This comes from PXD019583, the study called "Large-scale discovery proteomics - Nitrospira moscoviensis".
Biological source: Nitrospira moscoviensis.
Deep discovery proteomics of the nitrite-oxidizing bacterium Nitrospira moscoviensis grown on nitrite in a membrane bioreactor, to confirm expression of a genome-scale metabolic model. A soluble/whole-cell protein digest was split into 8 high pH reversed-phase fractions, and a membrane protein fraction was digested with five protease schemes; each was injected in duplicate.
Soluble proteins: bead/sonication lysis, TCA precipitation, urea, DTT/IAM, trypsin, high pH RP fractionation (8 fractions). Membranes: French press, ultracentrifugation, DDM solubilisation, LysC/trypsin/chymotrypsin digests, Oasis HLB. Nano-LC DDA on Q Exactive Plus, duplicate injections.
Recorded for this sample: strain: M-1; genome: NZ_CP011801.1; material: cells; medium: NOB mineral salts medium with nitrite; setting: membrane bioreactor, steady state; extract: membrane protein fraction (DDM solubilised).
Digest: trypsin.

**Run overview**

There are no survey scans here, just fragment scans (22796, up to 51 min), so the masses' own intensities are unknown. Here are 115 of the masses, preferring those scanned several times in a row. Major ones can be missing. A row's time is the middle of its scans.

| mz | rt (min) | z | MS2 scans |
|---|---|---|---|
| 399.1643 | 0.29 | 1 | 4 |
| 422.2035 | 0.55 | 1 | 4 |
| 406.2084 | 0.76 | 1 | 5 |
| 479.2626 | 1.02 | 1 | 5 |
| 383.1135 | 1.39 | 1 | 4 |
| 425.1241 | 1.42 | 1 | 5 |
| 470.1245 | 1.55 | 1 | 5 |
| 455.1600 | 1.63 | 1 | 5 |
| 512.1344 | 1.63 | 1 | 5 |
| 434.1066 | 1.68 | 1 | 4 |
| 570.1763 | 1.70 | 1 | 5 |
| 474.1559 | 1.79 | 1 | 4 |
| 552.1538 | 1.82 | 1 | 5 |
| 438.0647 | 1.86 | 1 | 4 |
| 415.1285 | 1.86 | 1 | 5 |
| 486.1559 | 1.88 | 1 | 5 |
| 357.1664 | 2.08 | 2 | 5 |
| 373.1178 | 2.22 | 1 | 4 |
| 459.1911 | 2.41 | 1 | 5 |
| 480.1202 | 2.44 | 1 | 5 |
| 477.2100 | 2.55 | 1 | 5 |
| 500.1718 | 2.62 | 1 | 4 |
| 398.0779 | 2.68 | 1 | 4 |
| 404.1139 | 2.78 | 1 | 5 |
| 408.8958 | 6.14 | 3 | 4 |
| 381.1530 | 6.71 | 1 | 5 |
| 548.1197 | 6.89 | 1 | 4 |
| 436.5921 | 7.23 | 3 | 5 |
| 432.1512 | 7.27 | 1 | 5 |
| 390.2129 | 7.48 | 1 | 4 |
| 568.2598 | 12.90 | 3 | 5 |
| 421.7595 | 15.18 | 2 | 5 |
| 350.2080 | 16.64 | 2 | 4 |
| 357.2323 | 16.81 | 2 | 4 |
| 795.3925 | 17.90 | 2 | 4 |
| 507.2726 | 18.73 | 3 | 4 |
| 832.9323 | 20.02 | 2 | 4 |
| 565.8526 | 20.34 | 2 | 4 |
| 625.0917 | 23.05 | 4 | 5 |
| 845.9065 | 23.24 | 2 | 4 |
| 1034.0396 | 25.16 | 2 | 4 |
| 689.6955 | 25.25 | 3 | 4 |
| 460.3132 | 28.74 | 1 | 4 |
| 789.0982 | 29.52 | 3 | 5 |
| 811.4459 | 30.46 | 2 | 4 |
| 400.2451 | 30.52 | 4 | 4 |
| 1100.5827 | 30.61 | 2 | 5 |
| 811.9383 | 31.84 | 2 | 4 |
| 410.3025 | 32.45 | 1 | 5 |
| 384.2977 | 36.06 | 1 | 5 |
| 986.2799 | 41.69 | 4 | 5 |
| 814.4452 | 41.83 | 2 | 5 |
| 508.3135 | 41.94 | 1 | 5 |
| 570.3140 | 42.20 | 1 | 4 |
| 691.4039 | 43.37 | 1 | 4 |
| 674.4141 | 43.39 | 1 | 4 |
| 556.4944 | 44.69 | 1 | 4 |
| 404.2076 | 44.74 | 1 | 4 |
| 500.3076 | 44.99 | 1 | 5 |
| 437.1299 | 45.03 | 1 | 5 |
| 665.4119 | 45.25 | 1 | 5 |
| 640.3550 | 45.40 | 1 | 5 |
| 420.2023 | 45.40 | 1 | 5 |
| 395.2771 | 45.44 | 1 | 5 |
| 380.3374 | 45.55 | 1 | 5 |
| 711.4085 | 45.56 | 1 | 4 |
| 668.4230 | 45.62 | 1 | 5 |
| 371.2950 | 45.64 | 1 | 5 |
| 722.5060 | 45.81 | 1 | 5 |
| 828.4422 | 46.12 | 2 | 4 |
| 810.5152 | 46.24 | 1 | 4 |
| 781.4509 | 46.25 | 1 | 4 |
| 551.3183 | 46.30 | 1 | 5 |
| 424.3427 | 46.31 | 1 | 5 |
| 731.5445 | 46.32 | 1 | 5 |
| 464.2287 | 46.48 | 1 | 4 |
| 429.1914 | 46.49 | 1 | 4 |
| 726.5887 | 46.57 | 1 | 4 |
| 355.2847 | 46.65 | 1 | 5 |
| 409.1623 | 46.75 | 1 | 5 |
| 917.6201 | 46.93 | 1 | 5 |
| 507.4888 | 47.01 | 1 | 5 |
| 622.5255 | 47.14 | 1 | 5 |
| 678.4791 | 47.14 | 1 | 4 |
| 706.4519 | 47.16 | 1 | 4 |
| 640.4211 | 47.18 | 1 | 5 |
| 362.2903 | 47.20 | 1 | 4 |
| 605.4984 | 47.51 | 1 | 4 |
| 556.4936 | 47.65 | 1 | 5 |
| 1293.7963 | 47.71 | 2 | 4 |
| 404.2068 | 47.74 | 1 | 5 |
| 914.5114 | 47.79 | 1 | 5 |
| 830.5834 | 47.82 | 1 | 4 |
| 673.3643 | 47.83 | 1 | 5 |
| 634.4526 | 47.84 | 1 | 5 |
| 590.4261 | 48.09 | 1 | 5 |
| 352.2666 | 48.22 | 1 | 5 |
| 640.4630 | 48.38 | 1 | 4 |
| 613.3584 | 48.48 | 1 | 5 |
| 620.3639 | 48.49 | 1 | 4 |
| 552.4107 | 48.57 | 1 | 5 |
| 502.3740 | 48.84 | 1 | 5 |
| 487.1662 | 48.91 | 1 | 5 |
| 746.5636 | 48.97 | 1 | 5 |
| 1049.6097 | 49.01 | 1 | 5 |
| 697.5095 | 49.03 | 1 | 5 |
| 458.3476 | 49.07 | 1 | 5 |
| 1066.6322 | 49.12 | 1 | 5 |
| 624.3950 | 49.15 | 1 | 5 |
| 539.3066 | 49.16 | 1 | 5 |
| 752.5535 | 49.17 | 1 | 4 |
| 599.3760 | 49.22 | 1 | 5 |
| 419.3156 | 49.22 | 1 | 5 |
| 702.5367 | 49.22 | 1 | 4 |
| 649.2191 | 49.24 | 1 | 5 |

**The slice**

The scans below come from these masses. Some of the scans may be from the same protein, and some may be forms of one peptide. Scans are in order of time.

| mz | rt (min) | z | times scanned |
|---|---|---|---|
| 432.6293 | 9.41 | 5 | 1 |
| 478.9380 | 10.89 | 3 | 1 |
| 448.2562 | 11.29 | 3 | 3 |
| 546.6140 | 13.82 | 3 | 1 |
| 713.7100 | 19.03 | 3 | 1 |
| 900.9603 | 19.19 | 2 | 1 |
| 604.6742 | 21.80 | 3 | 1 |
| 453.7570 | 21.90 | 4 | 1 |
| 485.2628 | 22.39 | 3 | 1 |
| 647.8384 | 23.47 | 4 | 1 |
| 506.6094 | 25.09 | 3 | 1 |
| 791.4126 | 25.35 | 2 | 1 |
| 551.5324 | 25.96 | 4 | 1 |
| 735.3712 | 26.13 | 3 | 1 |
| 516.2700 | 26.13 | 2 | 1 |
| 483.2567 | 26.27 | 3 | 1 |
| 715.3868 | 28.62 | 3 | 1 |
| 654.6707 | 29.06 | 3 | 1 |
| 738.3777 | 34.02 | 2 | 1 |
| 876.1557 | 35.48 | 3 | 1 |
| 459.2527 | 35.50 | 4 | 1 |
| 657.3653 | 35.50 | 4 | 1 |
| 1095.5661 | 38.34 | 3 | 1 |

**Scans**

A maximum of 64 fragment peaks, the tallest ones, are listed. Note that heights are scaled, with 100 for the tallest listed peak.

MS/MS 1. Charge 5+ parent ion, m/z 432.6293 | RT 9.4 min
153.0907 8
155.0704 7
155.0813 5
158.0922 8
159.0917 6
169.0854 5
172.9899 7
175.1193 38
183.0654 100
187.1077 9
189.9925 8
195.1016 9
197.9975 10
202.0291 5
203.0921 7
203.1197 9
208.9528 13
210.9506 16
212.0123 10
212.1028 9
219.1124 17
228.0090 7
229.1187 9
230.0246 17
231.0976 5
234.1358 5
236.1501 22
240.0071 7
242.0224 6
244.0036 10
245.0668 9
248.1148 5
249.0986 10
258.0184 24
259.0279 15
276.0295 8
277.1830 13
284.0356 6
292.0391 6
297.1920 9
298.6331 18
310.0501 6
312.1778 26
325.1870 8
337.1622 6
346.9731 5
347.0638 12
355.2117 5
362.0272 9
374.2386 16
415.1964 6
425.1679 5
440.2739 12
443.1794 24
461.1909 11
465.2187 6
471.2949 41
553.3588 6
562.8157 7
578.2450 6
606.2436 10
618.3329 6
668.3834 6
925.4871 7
Ranked matches:
  AQHQAQELQAKQEDLKHR as its M+1 isotope - 98%
Assignments:
y1-NH3	158.0922
b3^2+	169.0854
y1	175.1193
y4^2+	277.1830
y2	312.1778
b3	337.1622
y3	440.2739
b4	465.2187
y4	553.3588
y9^2+	562.8157
y10-NH3^2+	618.3329
y5	668.3834
y7	925.4871

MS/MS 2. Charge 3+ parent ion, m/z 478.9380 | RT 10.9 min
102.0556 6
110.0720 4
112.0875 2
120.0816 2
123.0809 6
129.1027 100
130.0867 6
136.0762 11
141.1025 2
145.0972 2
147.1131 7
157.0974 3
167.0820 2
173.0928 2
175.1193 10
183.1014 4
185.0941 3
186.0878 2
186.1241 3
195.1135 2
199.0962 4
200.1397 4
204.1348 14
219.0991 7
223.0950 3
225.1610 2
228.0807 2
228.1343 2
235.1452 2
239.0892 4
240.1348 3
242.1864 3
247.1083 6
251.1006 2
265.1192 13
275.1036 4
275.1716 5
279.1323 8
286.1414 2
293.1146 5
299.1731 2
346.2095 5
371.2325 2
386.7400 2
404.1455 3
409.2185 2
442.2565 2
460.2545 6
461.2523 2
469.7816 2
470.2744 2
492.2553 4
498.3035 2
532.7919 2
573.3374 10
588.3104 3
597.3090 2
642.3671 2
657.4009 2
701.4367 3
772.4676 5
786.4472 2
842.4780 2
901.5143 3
Ranked matches:
  LKEYEAKLNAAGK - 99%
Assignments:
immonium E	102.0556
y1-H2O	129.1027
y1-NH3	130.0867
immonium Y	136.0762
y1	147.1131
y2-H2O	186.1241
y2	204.1348
b2-NH3	225.1610
b2	242.1864
y3	275.1716
internal LNA	299.1731
y4	346.2095
b3	371.2325
y8^2+	386.7400
y9-H2O^2+	442.2565
y5	460.2545
y10^2+	532.7919
y6	573.3374
y11-H2O^2+	588.3104
y11^2+	597.3090
y7	701.4367
y8	772.4676
y9	901.5143

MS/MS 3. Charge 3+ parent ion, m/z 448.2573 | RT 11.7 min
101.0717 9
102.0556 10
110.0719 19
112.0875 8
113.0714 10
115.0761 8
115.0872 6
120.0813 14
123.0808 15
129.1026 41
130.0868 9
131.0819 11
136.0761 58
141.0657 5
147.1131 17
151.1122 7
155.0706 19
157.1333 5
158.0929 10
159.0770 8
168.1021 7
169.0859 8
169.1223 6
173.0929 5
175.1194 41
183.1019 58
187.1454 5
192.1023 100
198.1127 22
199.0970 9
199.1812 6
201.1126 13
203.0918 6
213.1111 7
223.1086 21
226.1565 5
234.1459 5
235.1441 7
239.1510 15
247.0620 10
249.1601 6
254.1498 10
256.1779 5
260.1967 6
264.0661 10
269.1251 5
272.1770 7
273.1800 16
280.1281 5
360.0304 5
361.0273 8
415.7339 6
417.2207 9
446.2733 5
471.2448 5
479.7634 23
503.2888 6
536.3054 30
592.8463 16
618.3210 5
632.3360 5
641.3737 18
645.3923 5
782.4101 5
Ranked matches:
  GTLLQNNRGTIR - 99%
Assignments:
immonium Q	101.0717
immonium R-NH3	112.0875
a2	131.0819
b2-H2O	141.0657
y1-NH3	158.0929
b2	159.0770
y1	175.1194
b3-H2O	254.1498
y7^2+	415.7339
y4	446.2733
y8^2+	479.7634
y9^2+	536.3054
y10^2+	592.8463

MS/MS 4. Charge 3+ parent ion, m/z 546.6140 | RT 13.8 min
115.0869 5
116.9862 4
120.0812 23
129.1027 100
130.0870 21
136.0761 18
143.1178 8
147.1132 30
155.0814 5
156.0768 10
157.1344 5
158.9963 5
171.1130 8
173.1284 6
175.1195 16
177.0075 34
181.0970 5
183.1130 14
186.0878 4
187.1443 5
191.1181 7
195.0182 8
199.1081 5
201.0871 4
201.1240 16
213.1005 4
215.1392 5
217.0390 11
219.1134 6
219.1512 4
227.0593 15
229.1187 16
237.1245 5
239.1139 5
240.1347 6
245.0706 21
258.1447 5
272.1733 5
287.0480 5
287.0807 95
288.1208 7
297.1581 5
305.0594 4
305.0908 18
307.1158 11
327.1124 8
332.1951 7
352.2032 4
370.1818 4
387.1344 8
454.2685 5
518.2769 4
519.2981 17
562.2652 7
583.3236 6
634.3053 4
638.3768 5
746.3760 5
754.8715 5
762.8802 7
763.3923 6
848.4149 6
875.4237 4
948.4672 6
Ranked matches:
  LDEQDHRLEGLGQK - 90%
Assignments:
y1-H2O	129.1027
y1-NH3	130.0870
y1	147.1132
a2	201.1240
b2	229.1187
y2-NH3	258.1447
y3	332.1951
y9^2+	519.2981
b13^2+	746.3760
y13^2+	762.8802

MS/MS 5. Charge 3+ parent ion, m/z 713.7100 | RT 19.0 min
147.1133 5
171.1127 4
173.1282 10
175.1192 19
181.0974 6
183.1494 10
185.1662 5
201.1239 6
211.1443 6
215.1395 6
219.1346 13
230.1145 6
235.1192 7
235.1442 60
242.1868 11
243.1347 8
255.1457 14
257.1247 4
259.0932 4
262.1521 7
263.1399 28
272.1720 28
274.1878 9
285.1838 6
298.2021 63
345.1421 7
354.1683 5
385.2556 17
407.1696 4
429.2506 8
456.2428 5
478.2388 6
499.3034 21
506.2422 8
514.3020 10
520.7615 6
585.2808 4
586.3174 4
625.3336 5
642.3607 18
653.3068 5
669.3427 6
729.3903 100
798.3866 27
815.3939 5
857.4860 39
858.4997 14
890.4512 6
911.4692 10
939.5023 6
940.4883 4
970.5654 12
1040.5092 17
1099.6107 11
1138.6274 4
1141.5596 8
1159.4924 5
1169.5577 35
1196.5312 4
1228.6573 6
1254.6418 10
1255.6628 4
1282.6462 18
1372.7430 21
Ranked matches:
  GAQQRQELEELKSQEIPR - 99%
Assignments:
y1	175.1192
internal IP-CO	183.1494
internal IP	211.1443
internal EL-CO	215.1395
internal LK	242.1868
internal EL	243.1347
y2-NH3	255.1457
b3	257.1247
internal EE	259.0932
y2	272.1720
internal SQE	345.1421
y3	385.2556
y7^2+	429.2506
b8^2+	456.2428
y4	514.3020
b9^2+	520.7615
b10^2+	585.2808
y5-NH3	625.3336
y5	642.3607
b6	669.3427
y6	729.3903
b7	798.3866
y7	857.4860
b8	911.4692
y8	970.5654
b9	1040.5092
y9	1099.6107
a10	1141.5596
b10	1169.5577
y10	1228.6573
a11	1254.6418
b11	1282.6462

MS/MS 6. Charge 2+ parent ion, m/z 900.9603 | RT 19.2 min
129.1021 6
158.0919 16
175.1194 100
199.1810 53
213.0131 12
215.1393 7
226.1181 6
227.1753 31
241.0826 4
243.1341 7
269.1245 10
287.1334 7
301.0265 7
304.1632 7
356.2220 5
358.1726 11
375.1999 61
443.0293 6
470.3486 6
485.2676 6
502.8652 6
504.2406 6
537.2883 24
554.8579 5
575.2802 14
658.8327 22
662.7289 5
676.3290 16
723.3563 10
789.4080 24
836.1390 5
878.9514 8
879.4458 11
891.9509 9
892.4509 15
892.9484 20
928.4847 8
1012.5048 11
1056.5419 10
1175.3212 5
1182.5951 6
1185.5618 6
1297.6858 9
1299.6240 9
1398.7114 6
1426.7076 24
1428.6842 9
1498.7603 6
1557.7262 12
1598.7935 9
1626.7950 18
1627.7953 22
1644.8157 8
Ranked matches:
  LLEENEQRLTAEAER - 99%
Assignments:
y1-NH3	158.0919
y1	175.1194
a2	199.1810
internal LT	215.1393
b2	227.1753
internal LE	243.1341
y2-NH3	287.1334
y2	304.1632
b3	356.2220
y3-NH3	358.1726
y3	375.1999
b4	485.2676
y4	504.2406
y9^2+	537.2883
y5	575.2802
y11^2+	658.8327
y6	676.3290
y12^2+	723.3563
y7	789.4080
parent-H2O^2+	891.9509
parent-NH3^2+	892.4509
parent-NH3^2+ isotope	892.9484
y8-NH3	928.4847
b8	1012.5048
y9-NH3	1056.5419
b11	1297.6858
y11-NH3	1299.6240
b12	1426.7076
y12-NH3	1428.6842
y13-NH3	1557.7262
b14	1626.7950
b14 isotope	1627.7953

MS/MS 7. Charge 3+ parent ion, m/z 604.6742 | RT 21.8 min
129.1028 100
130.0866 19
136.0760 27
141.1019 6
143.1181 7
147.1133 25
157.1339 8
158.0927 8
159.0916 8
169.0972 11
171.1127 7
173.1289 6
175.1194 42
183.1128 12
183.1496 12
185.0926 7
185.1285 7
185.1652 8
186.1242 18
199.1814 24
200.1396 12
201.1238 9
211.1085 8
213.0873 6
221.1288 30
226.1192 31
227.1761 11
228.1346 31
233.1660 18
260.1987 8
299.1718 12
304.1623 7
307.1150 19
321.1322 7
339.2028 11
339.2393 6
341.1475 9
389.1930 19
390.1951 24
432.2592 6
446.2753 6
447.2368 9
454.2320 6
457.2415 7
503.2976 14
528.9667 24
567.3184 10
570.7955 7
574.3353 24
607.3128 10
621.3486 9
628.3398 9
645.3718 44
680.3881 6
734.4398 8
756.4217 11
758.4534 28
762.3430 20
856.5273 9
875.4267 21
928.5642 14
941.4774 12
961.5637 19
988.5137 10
Ranked matches:
  LNAAGKEAEGILAAAKER - 99%
Assignments:
y1-NH3	158.0927
y1	175.1194
a2	200.1396
b2-NH3	211.1085
b2	228.1346
b3	299.1718
y2	304.1623
y3	432.2592
y4	503.2976
y16^3+	528.9667
y5	574.3353
y6-NH3	628.3398
y6	645.3718
y7	758.4534
y9	928.5642
b10	941.4774

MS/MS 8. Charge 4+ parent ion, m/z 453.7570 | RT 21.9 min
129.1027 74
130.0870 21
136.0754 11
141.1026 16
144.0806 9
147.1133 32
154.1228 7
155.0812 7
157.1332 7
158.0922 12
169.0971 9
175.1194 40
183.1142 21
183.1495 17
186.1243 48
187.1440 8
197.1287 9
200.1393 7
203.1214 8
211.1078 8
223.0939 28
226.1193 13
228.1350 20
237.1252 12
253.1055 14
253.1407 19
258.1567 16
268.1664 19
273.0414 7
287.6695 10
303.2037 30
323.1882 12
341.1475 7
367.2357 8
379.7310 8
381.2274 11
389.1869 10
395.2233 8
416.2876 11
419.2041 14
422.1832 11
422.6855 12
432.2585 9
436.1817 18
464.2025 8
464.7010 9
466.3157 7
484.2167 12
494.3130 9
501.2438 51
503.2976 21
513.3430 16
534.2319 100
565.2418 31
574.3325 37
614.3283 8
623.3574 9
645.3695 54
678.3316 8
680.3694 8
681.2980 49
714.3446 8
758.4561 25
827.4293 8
Same neutral mass as scan 7, at another charge and at about the same time. Shared peaks include scan 7's b2, y1, y3, y4, y5, y6 and y7.
Ranked matches:
  LNAAGKEAEGILAAAKER - 90%
Assignments:
y1-NH3	158.0922
y1	175.1194
a2	200.1393
b2-NH3	211.1078
b2	228.1350
y5^2+	287.6695
y6^2+	323.1882
y7^2+	379.7310
y3	432.2585
y4	503.2976
y5	574.3325
y6	645.3695
y7	758.4561

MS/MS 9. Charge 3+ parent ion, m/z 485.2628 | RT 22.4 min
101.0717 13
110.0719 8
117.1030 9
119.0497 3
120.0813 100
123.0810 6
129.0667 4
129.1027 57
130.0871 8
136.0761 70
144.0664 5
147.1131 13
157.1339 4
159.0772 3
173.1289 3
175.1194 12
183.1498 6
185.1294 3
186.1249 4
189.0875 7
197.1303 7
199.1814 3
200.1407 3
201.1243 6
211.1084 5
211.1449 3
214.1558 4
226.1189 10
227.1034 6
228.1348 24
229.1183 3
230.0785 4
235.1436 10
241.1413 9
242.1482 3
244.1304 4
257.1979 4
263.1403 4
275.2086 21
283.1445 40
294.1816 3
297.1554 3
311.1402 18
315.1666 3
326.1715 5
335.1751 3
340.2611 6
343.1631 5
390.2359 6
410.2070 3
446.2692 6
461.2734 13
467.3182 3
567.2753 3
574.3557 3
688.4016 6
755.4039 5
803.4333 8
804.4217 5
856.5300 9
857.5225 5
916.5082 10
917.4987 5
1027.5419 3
Ranked matches:
  FYVQIDNLADKK - 99%
Assignments:
immonium Q	101.0717
immonium F	120.0813
y1-H2O	129.1027
y1-NH3	130.0871
immonium Y	136.0761
y1	147.1131
internal LA-CO	157.1339
internal LA	185.1294
internal VQ-CO	200.1407
internal ID-CO	201.1243
internal VQ	228.1348
internal ID	229.1183
internal DN	230.0785
internal YV-CO	235.1436
internal DK	244.1304
y2-H2O	257.1979
internal YV	263.1403
y2	275.2086
a2	283.1445
b2	311.1402
internal ADK	315.1666
internal IDN	343.1631
y3	390.2359
b3	410.2070
y4	461.2734
y5	574.3557
y6	688.4016
y7	803.4333
y8	916.5082
y9-NH3	1027.5419

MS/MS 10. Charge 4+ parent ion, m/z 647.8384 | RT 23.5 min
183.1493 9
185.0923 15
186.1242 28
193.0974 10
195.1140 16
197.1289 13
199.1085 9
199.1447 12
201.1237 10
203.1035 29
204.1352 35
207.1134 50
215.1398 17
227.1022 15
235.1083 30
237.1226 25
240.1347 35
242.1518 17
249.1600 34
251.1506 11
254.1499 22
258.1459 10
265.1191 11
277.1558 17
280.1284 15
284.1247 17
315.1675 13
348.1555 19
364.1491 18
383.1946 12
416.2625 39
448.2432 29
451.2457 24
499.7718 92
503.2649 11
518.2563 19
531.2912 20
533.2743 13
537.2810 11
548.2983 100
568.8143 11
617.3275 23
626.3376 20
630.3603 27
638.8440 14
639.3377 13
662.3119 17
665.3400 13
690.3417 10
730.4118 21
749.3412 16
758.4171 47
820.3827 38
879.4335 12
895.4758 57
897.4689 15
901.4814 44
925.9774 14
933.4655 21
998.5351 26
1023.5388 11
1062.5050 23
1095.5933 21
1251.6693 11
Ranked matches: not identified

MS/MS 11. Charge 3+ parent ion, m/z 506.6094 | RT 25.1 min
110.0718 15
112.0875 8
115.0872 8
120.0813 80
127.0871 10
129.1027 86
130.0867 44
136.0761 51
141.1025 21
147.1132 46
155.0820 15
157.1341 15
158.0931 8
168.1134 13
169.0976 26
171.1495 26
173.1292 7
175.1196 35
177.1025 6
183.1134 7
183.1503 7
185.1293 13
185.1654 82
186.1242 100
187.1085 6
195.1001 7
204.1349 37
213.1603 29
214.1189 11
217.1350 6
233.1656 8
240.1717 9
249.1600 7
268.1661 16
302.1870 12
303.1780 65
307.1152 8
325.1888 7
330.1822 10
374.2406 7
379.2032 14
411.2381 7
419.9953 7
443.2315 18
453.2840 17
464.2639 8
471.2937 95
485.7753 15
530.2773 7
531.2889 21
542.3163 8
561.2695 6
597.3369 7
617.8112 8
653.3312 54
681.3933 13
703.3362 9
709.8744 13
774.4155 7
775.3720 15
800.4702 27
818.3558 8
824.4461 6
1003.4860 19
Ranked matches:
  VLALFRDGDLDGAR - 99%
Assignments:
immonium R-NH3	112.0875
immonium F	120.0813
y1-NH3	158.0931
y1	175.1196
a2	185.1654
b2	213.1603
y3	303.1780
y5	531.2889
y10^2+	561.2695
y11^2+	617.8112
y12^2+	653.3312
y7	703.3362
y13^2+	709.8744
y8	818.3558

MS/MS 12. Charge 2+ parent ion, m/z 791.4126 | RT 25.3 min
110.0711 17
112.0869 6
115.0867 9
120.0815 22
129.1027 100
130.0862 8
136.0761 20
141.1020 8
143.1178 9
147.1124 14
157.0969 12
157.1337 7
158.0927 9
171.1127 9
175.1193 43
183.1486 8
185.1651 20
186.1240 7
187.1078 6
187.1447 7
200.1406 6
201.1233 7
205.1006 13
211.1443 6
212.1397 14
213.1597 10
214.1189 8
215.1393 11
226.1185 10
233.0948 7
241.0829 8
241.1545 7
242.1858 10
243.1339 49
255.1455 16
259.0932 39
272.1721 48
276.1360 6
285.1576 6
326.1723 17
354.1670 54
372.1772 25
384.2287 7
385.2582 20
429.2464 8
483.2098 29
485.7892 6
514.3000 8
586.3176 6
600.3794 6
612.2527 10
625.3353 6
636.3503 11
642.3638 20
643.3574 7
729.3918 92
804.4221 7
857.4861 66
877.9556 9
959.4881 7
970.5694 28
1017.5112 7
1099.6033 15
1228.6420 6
Compared with scan 5, this peptide measures about 557.30 Da lighter. The peaks in common include scan 5's y3, y4, y5, y6, y7, y7^2+, y8 and y9. Moved by the same mass: that scan's b7 to 241.0829 (b2 here), b8 to 354.1670 (b3 here), b9 to 483.2098 (b4 here), b10 to 612.2527 (b5 here).
Ranked matches:
  [Gln->pyro-Glu]-QELEELKSQEIPR - 99%
Assignments:
immonium R-NH3	112.0869
y1-NH3	158.0927
y1	175.1193
internal IP-CO	183.1486
internal IP	211.1443
internal EL-CO	215.1393
b2	241.0829
internal LK	242.1858
internal EL	243.1339
y2-NH3	255.1455
internal EE	259.0932
y2	272.1721
a3	326.1723
b3	354.1670
internal ELE	372.1772
y3	385.2582
y7^2+	429.2464
b4	483.2098
y8^2+	485.7892
y4	514.3000
b5	612.2527
y5-NH3	625.3353
y5	642.3638
y6	729.3918
y7	857.4861
y8	970.5694
y9	1099.6033

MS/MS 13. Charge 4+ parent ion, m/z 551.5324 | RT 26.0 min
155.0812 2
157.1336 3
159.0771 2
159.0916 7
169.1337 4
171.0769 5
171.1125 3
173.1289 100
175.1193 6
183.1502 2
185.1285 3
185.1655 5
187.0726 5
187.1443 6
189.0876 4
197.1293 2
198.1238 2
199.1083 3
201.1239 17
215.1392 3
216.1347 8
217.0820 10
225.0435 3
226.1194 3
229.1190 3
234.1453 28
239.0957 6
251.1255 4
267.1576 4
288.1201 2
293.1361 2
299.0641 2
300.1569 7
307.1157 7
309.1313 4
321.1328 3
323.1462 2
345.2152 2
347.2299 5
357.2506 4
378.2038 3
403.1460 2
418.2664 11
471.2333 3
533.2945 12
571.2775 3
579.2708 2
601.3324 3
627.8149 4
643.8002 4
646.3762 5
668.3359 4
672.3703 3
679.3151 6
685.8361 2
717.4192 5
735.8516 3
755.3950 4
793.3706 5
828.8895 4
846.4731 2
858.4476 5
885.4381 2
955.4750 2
Ranked matches:
  SLTDADHRKFADEALDALSK - 90%
Assignments:
internal AL-CO	157.1336
internal DA-CO	159.0771
a2	173.1289
internal AL	185.1285
internal DA	187.0726
internal LT-CO	187.1443
internal TD-CO	189.0876
internal LT-H2O	197.1293
b2	201.1239
internal LT	215.1392
y2-H2O	216.1347
internal TD	217.0820
internal LD	229.1190
y2	234.1453
internal TDA	288.1201
internal ALD	300.1569
y3	347.2299
internal TDAD	403.1460
y4	418.2664
y5	533.2945
y6	646.3762
y18^3+	668.3359
y7	717.4192
y15^2+	858.4476
y16-NH3^2+	885.4381

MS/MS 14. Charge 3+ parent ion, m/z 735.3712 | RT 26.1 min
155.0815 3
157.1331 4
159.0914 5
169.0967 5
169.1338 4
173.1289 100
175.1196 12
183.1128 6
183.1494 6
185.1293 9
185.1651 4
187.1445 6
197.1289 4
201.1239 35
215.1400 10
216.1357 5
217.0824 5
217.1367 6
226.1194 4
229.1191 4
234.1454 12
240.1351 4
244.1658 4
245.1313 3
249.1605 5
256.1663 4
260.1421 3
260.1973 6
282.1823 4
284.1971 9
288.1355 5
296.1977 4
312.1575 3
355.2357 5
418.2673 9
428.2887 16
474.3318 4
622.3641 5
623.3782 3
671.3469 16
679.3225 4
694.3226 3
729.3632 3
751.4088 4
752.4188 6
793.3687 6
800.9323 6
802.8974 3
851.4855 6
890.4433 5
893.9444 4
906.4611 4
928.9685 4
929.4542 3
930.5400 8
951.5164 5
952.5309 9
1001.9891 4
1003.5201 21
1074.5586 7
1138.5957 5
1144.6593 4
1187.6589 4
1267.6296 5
Ranked matches:
  SLTDADHRKFADEALDALSK as its M+1 isotope - 60%
  something unlisted - 40%
Assignments:
a2	173.1289
b2-H2O	183.1128
b2	201.1239
y2-H2O	216.1357
y2	234.1454
y4	418.2673
b12^2+	679.3225
parent-NH3^3+	729.3632
y14^2+	800.9323
y16^2+	893.9444
y18^2+	1001.9891

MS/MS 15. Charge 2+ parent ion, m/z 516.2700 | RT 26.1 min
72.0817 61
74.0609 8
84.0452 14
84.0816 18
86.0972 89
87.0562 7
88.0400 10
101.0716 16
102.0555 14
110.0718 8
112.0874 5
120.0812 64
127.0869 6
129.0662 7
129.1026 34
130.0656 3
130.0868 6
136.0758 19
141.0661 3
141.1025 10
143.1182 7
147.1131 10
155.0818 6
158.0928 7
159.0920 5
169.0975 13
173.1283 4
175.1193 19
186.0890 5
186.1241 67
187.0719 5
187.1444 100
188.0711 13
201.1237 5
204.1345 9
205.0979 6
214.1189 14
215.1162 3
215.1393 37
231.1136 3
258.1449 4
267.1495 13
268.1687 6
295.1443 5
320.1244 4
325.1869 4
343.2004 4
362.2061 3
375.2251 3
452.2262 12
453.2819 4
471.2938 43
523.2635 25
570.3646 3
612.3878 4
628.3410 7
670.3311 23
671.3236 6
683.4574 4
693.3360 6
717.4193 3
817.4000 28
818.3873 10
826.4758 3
Ranked matches:
  TLFFAGYGR - 99%
Assignments:
a1	74.0609
immonium L/I	86.0972
internal AG-CO	101.0716
immonium R-NH3	112.0874
immonium F	120.0812
internal AG	129.0662
immonium Y	136.0758
y1-NH3	158.0928
y1	175.1193
a2	187.1444
y2-NH3	215.1162
b2	215.1393
internal FF-CO	267.1495
internal FF	295.1443
b3	362.2061
y4	452.2262
y5	523.2635
y6	670.3311
y7	817.4000

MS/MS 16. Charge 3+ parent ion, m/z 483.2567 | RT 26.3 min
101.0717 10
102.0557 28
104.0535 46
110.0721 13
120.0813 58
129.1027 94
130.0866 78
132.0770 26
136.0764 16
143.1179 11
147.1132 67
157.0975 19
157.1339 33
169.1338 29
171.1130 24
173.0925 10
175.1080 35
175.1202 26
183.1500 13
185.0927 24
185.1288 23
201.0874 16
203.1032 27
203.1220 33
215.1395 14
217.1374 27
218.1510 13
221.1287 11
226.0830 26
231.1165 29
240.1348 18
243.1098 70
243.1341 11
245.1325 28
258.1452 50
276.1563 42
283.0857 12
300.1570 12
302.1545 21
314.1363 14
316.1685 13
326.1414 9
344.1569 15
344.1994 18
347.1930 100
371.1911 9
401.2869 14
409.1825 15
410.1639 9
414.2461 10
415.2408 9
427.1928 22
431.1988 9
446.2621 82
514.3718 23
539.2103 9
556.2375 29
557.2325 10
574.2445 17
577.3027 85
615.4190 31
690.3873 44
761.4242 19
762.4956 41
Ranked matches:
  NQTTELALMVAEK - 99%
Assignments:
immonium Q	101.0717
immonium E	102.0557
immonium M	104.0535
y1-H2O	129.1027
y1-NH3	130.0866
internal VA-CO	143.1179
y1	147.1132
internal LA-CO	157.1339
internal VA	171.1130
internal AE-CO	173.0925
internal TT-CO	175.1080
internal TT-H2O	185.0927
internal LA	185.1288
internal AE	201.0874
internal TT	203.1032
internal MV-CO	203.1220
internal EL-CO	215.1395
internal LM-CO	217.1374
b2-NH3	226.0830
internal MV	231.1165
b2	243.1098
internal EL	243.1341
internal LM	245.1325
y2-H2O	258.1452
y2	276.1563
internal VAE	300.1570
internal MVA	302.1545
internal ALM	316.1685
b3	344.1569
internal LMV	344.1994
y3	347.1930
internal ALMV	415.2408
b4-H2O	427.1928
internal MVAE	431.1988
y4	446.2621
b5-H2O	556.2375
b5	574.2445
y5	577.3027
y6	690.3873
y7	761.4242

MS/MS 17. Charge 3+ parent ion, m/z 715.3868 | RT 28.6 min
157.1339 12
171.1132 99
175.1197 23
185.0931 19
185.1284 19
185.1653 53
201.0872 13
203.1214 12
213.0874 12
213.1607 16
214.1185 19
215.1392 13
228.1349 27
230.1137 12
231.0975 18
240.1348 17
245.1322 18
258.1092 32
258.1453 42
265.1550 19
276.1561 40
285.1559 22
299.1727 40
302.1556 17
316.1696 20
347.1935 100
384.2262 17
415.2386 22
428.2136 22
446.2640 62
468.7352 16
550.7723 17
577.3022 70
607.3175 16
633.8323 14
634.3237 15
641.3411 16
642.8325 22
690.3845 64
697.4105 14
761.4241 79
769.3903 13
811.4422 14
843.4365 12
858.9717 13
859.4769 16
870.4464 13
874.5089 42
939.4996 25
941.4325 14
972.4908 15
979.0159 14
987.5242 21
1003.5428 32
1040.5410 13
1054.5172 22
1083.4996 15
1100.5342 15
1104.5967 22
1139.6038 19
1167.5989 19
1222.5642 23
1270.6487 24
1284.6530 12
Compared with scan 16, this peptide measures about 696.39 Da heavier. Shared peaks include scan 16's y2, y3, y4, y5, y6 and y7. Moved by the same mass: scan 16's b2 to 939.4996 (b8 here), b3 to 1040.5410 (b9 here), b5 to 1270.6487 (b11 here).
Ranked matches:
  AVQEIRNQTTELALMVAEK - 99%
Assignments:
internal LA-CO	157.1339
b2	171.1132
internal LA	185.1284
internal AE	201.0872
internal TE-H2O	213.0874
internal VQ	228.1349
internal QT	230.1137
internal TE	231.0975
internal LM	245.1322
internal QE	258.1092
y2-H2O	258.1453
y2	276.1561
b3	299.1727
internal MVA	302.1556
internal ALM	316.1696
y3	347.1935
internal ALMV	415.2386
b4	428.2136
y4	446.2640
y5	577.3022
y6	690.3845
b6	697.4105
y7	761.4241
b7	811.4422
y15^2+	858.9717
y15^2+ isotope	859.4769
y8	874.5089
b8	939.4996
y17-NH3^2+	979.0159
y17^2+	987.5242
y9	1003.5428
b9	1040.5410
y10	1104.5967
b11	1270.6487

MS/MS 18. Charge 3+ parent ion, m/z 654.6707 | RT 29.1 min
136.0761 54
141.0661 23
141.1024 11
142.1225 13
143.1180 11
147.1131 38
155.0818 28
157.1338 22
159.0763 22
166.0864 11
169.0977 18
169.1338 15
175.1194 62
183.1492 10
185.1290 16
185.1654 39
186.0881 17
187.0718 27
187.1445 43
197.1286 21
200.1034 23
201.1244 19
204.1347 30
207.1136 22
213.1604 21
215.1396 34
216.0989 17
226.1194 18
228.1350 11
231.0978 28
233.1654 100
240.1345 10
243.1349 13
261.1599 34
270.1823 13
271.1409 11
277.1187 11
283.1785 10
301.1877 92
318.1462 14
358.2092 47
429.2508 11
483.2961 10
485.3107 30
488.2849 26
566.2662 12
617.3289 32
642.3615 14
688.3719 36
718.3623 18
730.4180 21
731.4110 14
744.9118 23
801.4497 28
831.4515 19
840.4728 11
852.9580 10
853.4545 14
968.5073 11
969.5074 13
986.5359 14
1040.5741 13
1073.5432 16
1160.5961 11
Ranked matches:
  ADASEIFELETAGRPSLR - 90%
Assignments:
a2	159.0763
y1	175.1194
b2	187.0718
y4-NH3^2+	228.1350
y3-NH3	358.2092
y8^2+	429.2508
y12^2+	688.3719
y13^2+	744.9118
y8-NH3	840.4728
y15^2+	852.9580
y15^2+ isotope	853.4545
y9-NH3	969.5074
y9	986.5359

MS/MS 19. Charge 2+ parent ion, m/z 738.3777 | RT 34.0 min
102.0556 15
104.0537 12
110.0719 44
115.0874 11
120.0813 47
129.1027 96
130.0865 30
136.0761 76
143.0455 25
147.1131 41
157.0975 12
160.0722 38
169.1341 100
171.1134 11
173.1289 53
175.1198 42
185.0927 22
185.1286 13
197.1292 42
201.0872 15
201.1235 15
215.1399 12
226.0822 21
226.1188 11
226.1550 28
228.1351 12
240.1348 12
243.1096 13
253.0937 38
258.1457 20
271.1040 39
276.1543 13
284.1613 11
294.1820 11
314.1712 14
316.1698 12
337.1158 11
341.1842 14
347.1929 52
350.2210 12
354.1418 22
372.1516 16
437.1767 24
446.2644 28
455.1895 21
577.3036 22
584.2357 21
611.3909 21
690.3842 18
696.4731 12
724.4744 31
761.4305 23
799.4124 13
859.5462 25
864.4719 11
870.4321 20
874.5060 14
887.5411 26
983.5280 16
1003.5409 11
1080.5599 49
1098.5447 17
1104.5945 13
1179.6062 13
Relative to scan 16, the neutral mass is about 27.99 Da heavier. The peaks in common include scan 16's y1, y2, y3, y4, y5, y6 and y7. Shifted by that mass: scan 16's b2 to 271.1040, b3 to 372.1516.
Ranked matches:
  [Formyl]-NQTTELALMVAEK - 85%
  something unlisted - 15%
Assignments:
immonium E	102.0556
immonium M	104.0537
y1-H2O	129.1027
y1-NH3	130.0865
b1	143.0455
y1	147.1131
a2	243.1096
b2-H2O	253.0937
y2-H2O	258.1457
b2	271.1040
y2	276.1543
internal ELA	314.1712
internal ALM	316.1698
y3	347.1929
b3-H2O	354.1418
b3	372.1516
y4	446.2644
b4-H2O	455.1895
y5	577.3036
b5-H2O	584.2357
y6	690.3842
y7	761.4305
y8	874.5060
y9	1003.5409
y10	1104.5945

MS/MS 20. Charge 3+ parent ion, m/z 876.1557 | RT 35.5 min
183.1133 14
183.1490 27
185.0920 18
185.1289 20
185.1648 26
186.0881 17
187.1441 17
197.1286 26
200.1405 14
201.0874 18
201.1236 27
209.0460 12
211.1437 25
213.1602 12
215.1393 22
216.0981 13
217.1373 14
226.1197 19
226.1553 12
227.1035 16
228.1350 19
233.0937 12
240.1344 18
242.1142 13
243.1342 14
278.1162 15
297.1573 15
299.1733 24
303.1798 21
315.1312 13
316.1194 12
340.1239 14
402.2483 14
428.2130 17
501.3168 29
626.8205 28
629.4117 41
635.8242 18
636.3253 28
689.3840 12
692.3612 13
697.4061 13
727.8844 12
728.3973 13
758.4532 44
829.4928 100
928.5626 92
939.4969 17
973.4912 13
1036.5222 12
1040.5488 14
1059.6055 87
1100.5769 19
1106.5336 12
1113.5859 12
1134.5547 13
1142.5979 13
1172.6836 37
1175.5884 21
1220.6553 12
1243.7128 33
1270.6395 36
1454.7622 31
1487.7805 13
Against scan 17, the neutral mass is about 482.31 Da heavier. The peaks in common include scan 17's b3, b4, b6, b8, b9 and b11. Moved by the same mass: scan 17's y2 to 758.4532 (y6 here), y3 to 829.4928 (y7 here), y4 to 928.5626 (y8 here), y5 to 1059.6055 (y9 here), y6 to 1172.6836 (y10 here).
Ranked matches:
  AVQEIRNQTTELALMVAEKVVQR - 99%
Assignments:
internal LA	185.1289
internal VQ-CO	200.1405
internal AE	201.0874
internal EI-CO	215.1393
internal VQ	228.1350
internal EI	243.1342
b3	299.1733
y2	303.1798
y3	402.2483
b4	428.2130
y4	501.3168
b11-H2O^2+	626.8205
y5	629.4117
b11^2+	635.8242
b12^2+	692.3612
b6	697.4061
b13^2+	727.8844
y6	758.4532
y7	829.4928
y8	928.5626
b8	939.4969
b9	1040.5488
y9	1059.6055
y10	1172.6836
y11	1243.7128
b11	1270.6395
b13	1454.7622

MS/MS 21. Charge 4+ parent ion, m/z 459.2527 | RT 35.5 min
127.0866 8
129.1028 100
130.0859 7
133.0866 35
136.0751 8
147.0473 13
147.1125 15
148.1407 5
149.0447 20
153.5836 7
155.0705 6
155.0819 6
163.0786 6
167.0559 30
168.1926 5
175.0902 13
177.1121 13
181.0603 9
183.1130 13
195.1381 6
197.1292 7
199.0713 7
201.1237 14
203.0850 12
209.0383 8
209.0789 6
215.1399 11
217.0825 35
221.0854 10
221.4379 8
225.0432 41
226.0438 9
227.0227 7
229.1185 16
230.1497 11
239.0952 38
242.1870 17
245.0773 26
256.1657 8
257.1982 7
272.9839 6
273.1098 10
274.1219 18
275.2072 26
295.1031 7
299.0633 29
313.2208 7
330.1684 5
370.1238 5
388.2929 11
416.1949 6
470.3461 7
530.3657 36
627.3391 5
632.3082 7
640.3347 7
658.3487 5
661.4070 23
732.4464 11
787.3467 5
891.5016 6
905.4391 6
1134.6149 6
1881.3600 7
Ranked matches:
  IDEITKAMEAAMAALKK - 99%
Assignments:
y1-H2O	129.1028
y1-NH3	130.0859
y1	147.1125
a2	201.1237
b2	229.1185
y2-H2O	257.1982
y2	275.2072
a3	330.1684
y3	388.2929
y5	530.3657
y6	661.4070
y7	732.4464
y11	1134.6149

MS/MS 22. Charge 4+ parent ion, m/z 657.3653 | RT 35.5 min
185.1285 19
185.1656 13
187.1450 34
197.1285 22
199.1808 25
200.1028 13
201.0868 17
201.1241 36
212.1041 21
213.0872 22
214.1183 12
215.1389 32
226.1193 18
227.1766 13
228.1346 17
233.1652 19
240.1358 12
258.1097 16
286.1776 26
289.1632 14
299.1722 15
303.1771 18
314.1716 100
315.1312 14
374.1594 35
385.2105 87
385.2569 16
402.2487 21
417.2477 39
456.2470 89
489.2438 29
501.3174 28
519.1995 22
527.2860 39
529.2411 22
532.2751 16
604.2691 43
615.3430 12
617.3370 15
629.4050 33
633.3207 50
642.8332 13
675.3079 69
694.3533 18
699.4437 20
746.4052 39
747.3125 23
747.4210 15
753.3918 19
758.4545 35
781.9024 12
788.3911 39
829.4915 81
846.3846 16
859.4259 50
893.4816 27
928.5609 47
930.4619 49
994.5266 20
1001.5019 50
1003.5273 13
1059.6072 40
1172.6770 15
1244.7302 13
Same neutral mass as scan 20, in a different charge state and at about the same time. Recurring here: scan 20's y3, y4, y5, y6, y7, y8, y9 and y10.
Ranked matches:
  AVQEIRNQTTELALMVAEKVVQR - 90%
Assignments:
b3	299.1722
y2	303.1771
y3	402.2487
y4	501.3174
y5	629.4050
y6	758.4545
y7	829.4915
y8	928.5609
y9	1059.6072
y10	1172.6770

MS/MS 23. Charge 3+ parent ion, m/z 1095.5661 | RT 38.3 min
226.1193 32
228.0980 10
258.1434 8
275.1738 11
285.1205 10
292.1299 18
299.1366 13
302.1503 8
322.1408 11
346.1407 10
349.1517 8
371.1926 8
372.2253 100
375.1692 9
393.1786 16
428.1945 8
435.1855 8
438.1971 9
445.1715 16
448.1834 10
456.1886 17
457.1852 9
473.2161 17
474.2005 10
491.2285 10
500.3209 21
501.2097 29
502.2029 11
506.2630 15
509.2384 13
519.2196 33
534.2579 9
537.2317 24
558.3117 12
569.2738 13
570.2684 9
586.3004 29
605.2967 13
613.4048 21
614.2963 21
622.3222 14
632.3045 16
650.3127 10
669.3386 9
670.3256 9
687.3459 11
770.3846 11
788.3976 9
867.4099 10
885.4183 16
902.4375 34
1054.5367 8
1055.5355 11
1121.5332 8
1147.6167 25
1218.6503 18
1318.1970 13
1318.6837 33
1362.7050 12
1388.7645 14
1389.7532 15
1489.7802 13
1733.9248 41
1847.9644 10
Ranked matches:
  GSTGYAIPGFGNLTTNPFTGLAGTNFDLKPQK - 90%
Assignments:
b3-H2O	228.0980
y2-NH3	258.1434
y2	275.1738
b4-H2O	285.1205
internal GYA	292.1299
internal PGF	302.1503
internal TGY	322.1408
y3	372.2253
internal TGYA	393.1786
b5-H2O	448.1834
internal PGFGN	473.2161
y4	500.3209
a6	509.2384
b6-H2O	519.2196
b6	537.2317
internal PGFGNL	586.3004
y5	613.4048
a7	622.3222
b7-H2O	632.3045
b7	650.3127
y10	1147.6167
y11	1218.6503
y25^2+	1318.1970
y13	1388.7645
y14	1489.7802
y16	1733.9248
y17	1847.9644

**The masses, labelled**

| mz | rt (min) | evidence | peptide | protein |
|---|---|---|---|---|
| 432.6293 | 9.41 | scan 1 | AQHQAQELQAKQEDLKHR as its M+1 isotope | Putative Tol-Pal system protein YbgF (Modular protein) (A0A0K2GGL8) |
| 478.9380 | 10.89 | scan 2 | LKEYEAKLNAAGK | atpF |
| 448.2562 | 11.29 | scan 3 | GTLLQNNRGTIR | Putative TonB-dependent receptor (A0A0K2G7T3) |
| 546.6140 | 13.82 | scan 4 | LDEQDHRLEGLGQK | Putative Tol-Pal system protein YbgF (Modular protein) (A0A0K2GGL8) |
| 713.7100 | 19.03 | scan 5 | GAQQRQELEELKSQEIPR | Putative Tol-Pal system protein YbgF (Modular protein) (A0A0K2GGL8) |
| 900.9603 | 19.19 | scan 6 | LLEENEQRLTAEAER | atpF |
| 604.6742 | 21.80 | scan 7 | LNAAGKEAEGILAAAKER | atpF |
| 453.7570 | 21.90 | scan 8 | LNAAGKEAEGILAAAKER | atpF |
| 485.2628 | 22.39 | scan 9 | FYVQIDNLADKK | Putative TonB-dependent receptor (A0A0K2G7T3) |
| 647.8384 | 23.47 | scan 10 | unknown | - |
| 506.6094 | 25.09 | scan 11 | VLALFRDGDLDGAR | Putative Tol-Pal system protein YbgF (Modular protein) (A0A0K2GGL8) |
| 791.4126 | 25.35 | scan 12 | [Gln->pyro-Glu]-QELEELKSQEIPR | Putative Tol-Pal system protein YbgF (Modular protein) (A0A0K2GGL8) |
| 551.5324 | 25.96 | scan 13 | SLTDADHRKFADEALDALSK | atpF |
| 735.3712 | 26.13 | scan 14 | SLTDADHRKFADEALDALSK as its M+1 isotope (uncertain) | atpF, if the peptide is right |
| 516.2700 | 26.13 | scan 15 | TLFFAGYGR | Putative TonB-dependent receptor (A0A0K2G7T3) |
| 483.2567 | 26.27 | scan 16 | NQTTELALMVAEK | atpF |
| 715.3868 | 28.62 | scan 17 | AVQEIRNQTTELALMVAEK | atpF |
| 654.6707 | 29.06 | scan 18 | ADASEIFELETAGRPSLR | Lipoprotein (A0A0K2GK38) |
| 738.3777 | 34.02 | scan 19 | [Formyl]-NQTTELALMVAEK | atpF |
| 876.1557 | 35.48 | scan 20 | AVQEIRNQTTELALMVAEKVVQR | atpF |
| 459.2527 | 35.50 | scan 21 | IDEITKAMEAAMAALKK | Putative Tol-Pal system protein YbgF (Modular protein) (A0A0K2GGL8) |
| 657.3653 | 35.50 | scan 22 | AVQEIRNQTTELALMVAEKVVQR | atpF |
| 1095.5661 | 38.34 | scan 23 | GSTGYAIPGFGNLTTNPFTGLAGTNFDLKPQK | Putative TonB-dependent receptor (A0A0K2G7T3) |

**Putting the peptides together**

- Scans 1, 4, 5, 11, 12 and 21: 6 peptides of Putative Tol-Pal system protein YbgF (Modular protein) (NITMOv2_3694, A0A0K2GGL8). These scans cover residues 64-81, 89-106, 150-166, 279-292 and 412-425 of its 529 residues.
- Scans 2, 6, 7, 8, 13, 16, 17, 19, 20 and 22: 7 peptides of ATP synthase subunit b (atpF, A0A0K2GI75). These scans cover residues 64-88, 92-106 and 122-164 of its 168 residues. Scan 14 may belong here too.
- Scans 3, 9, 15 and 23: 4 peptides of Putative TonB-dependent receptor (NITMOv2_0554, A0A0K2G7T3). These scans cover residues 459-470, 544-575, 748-759 and 777-785 of its 796 residues.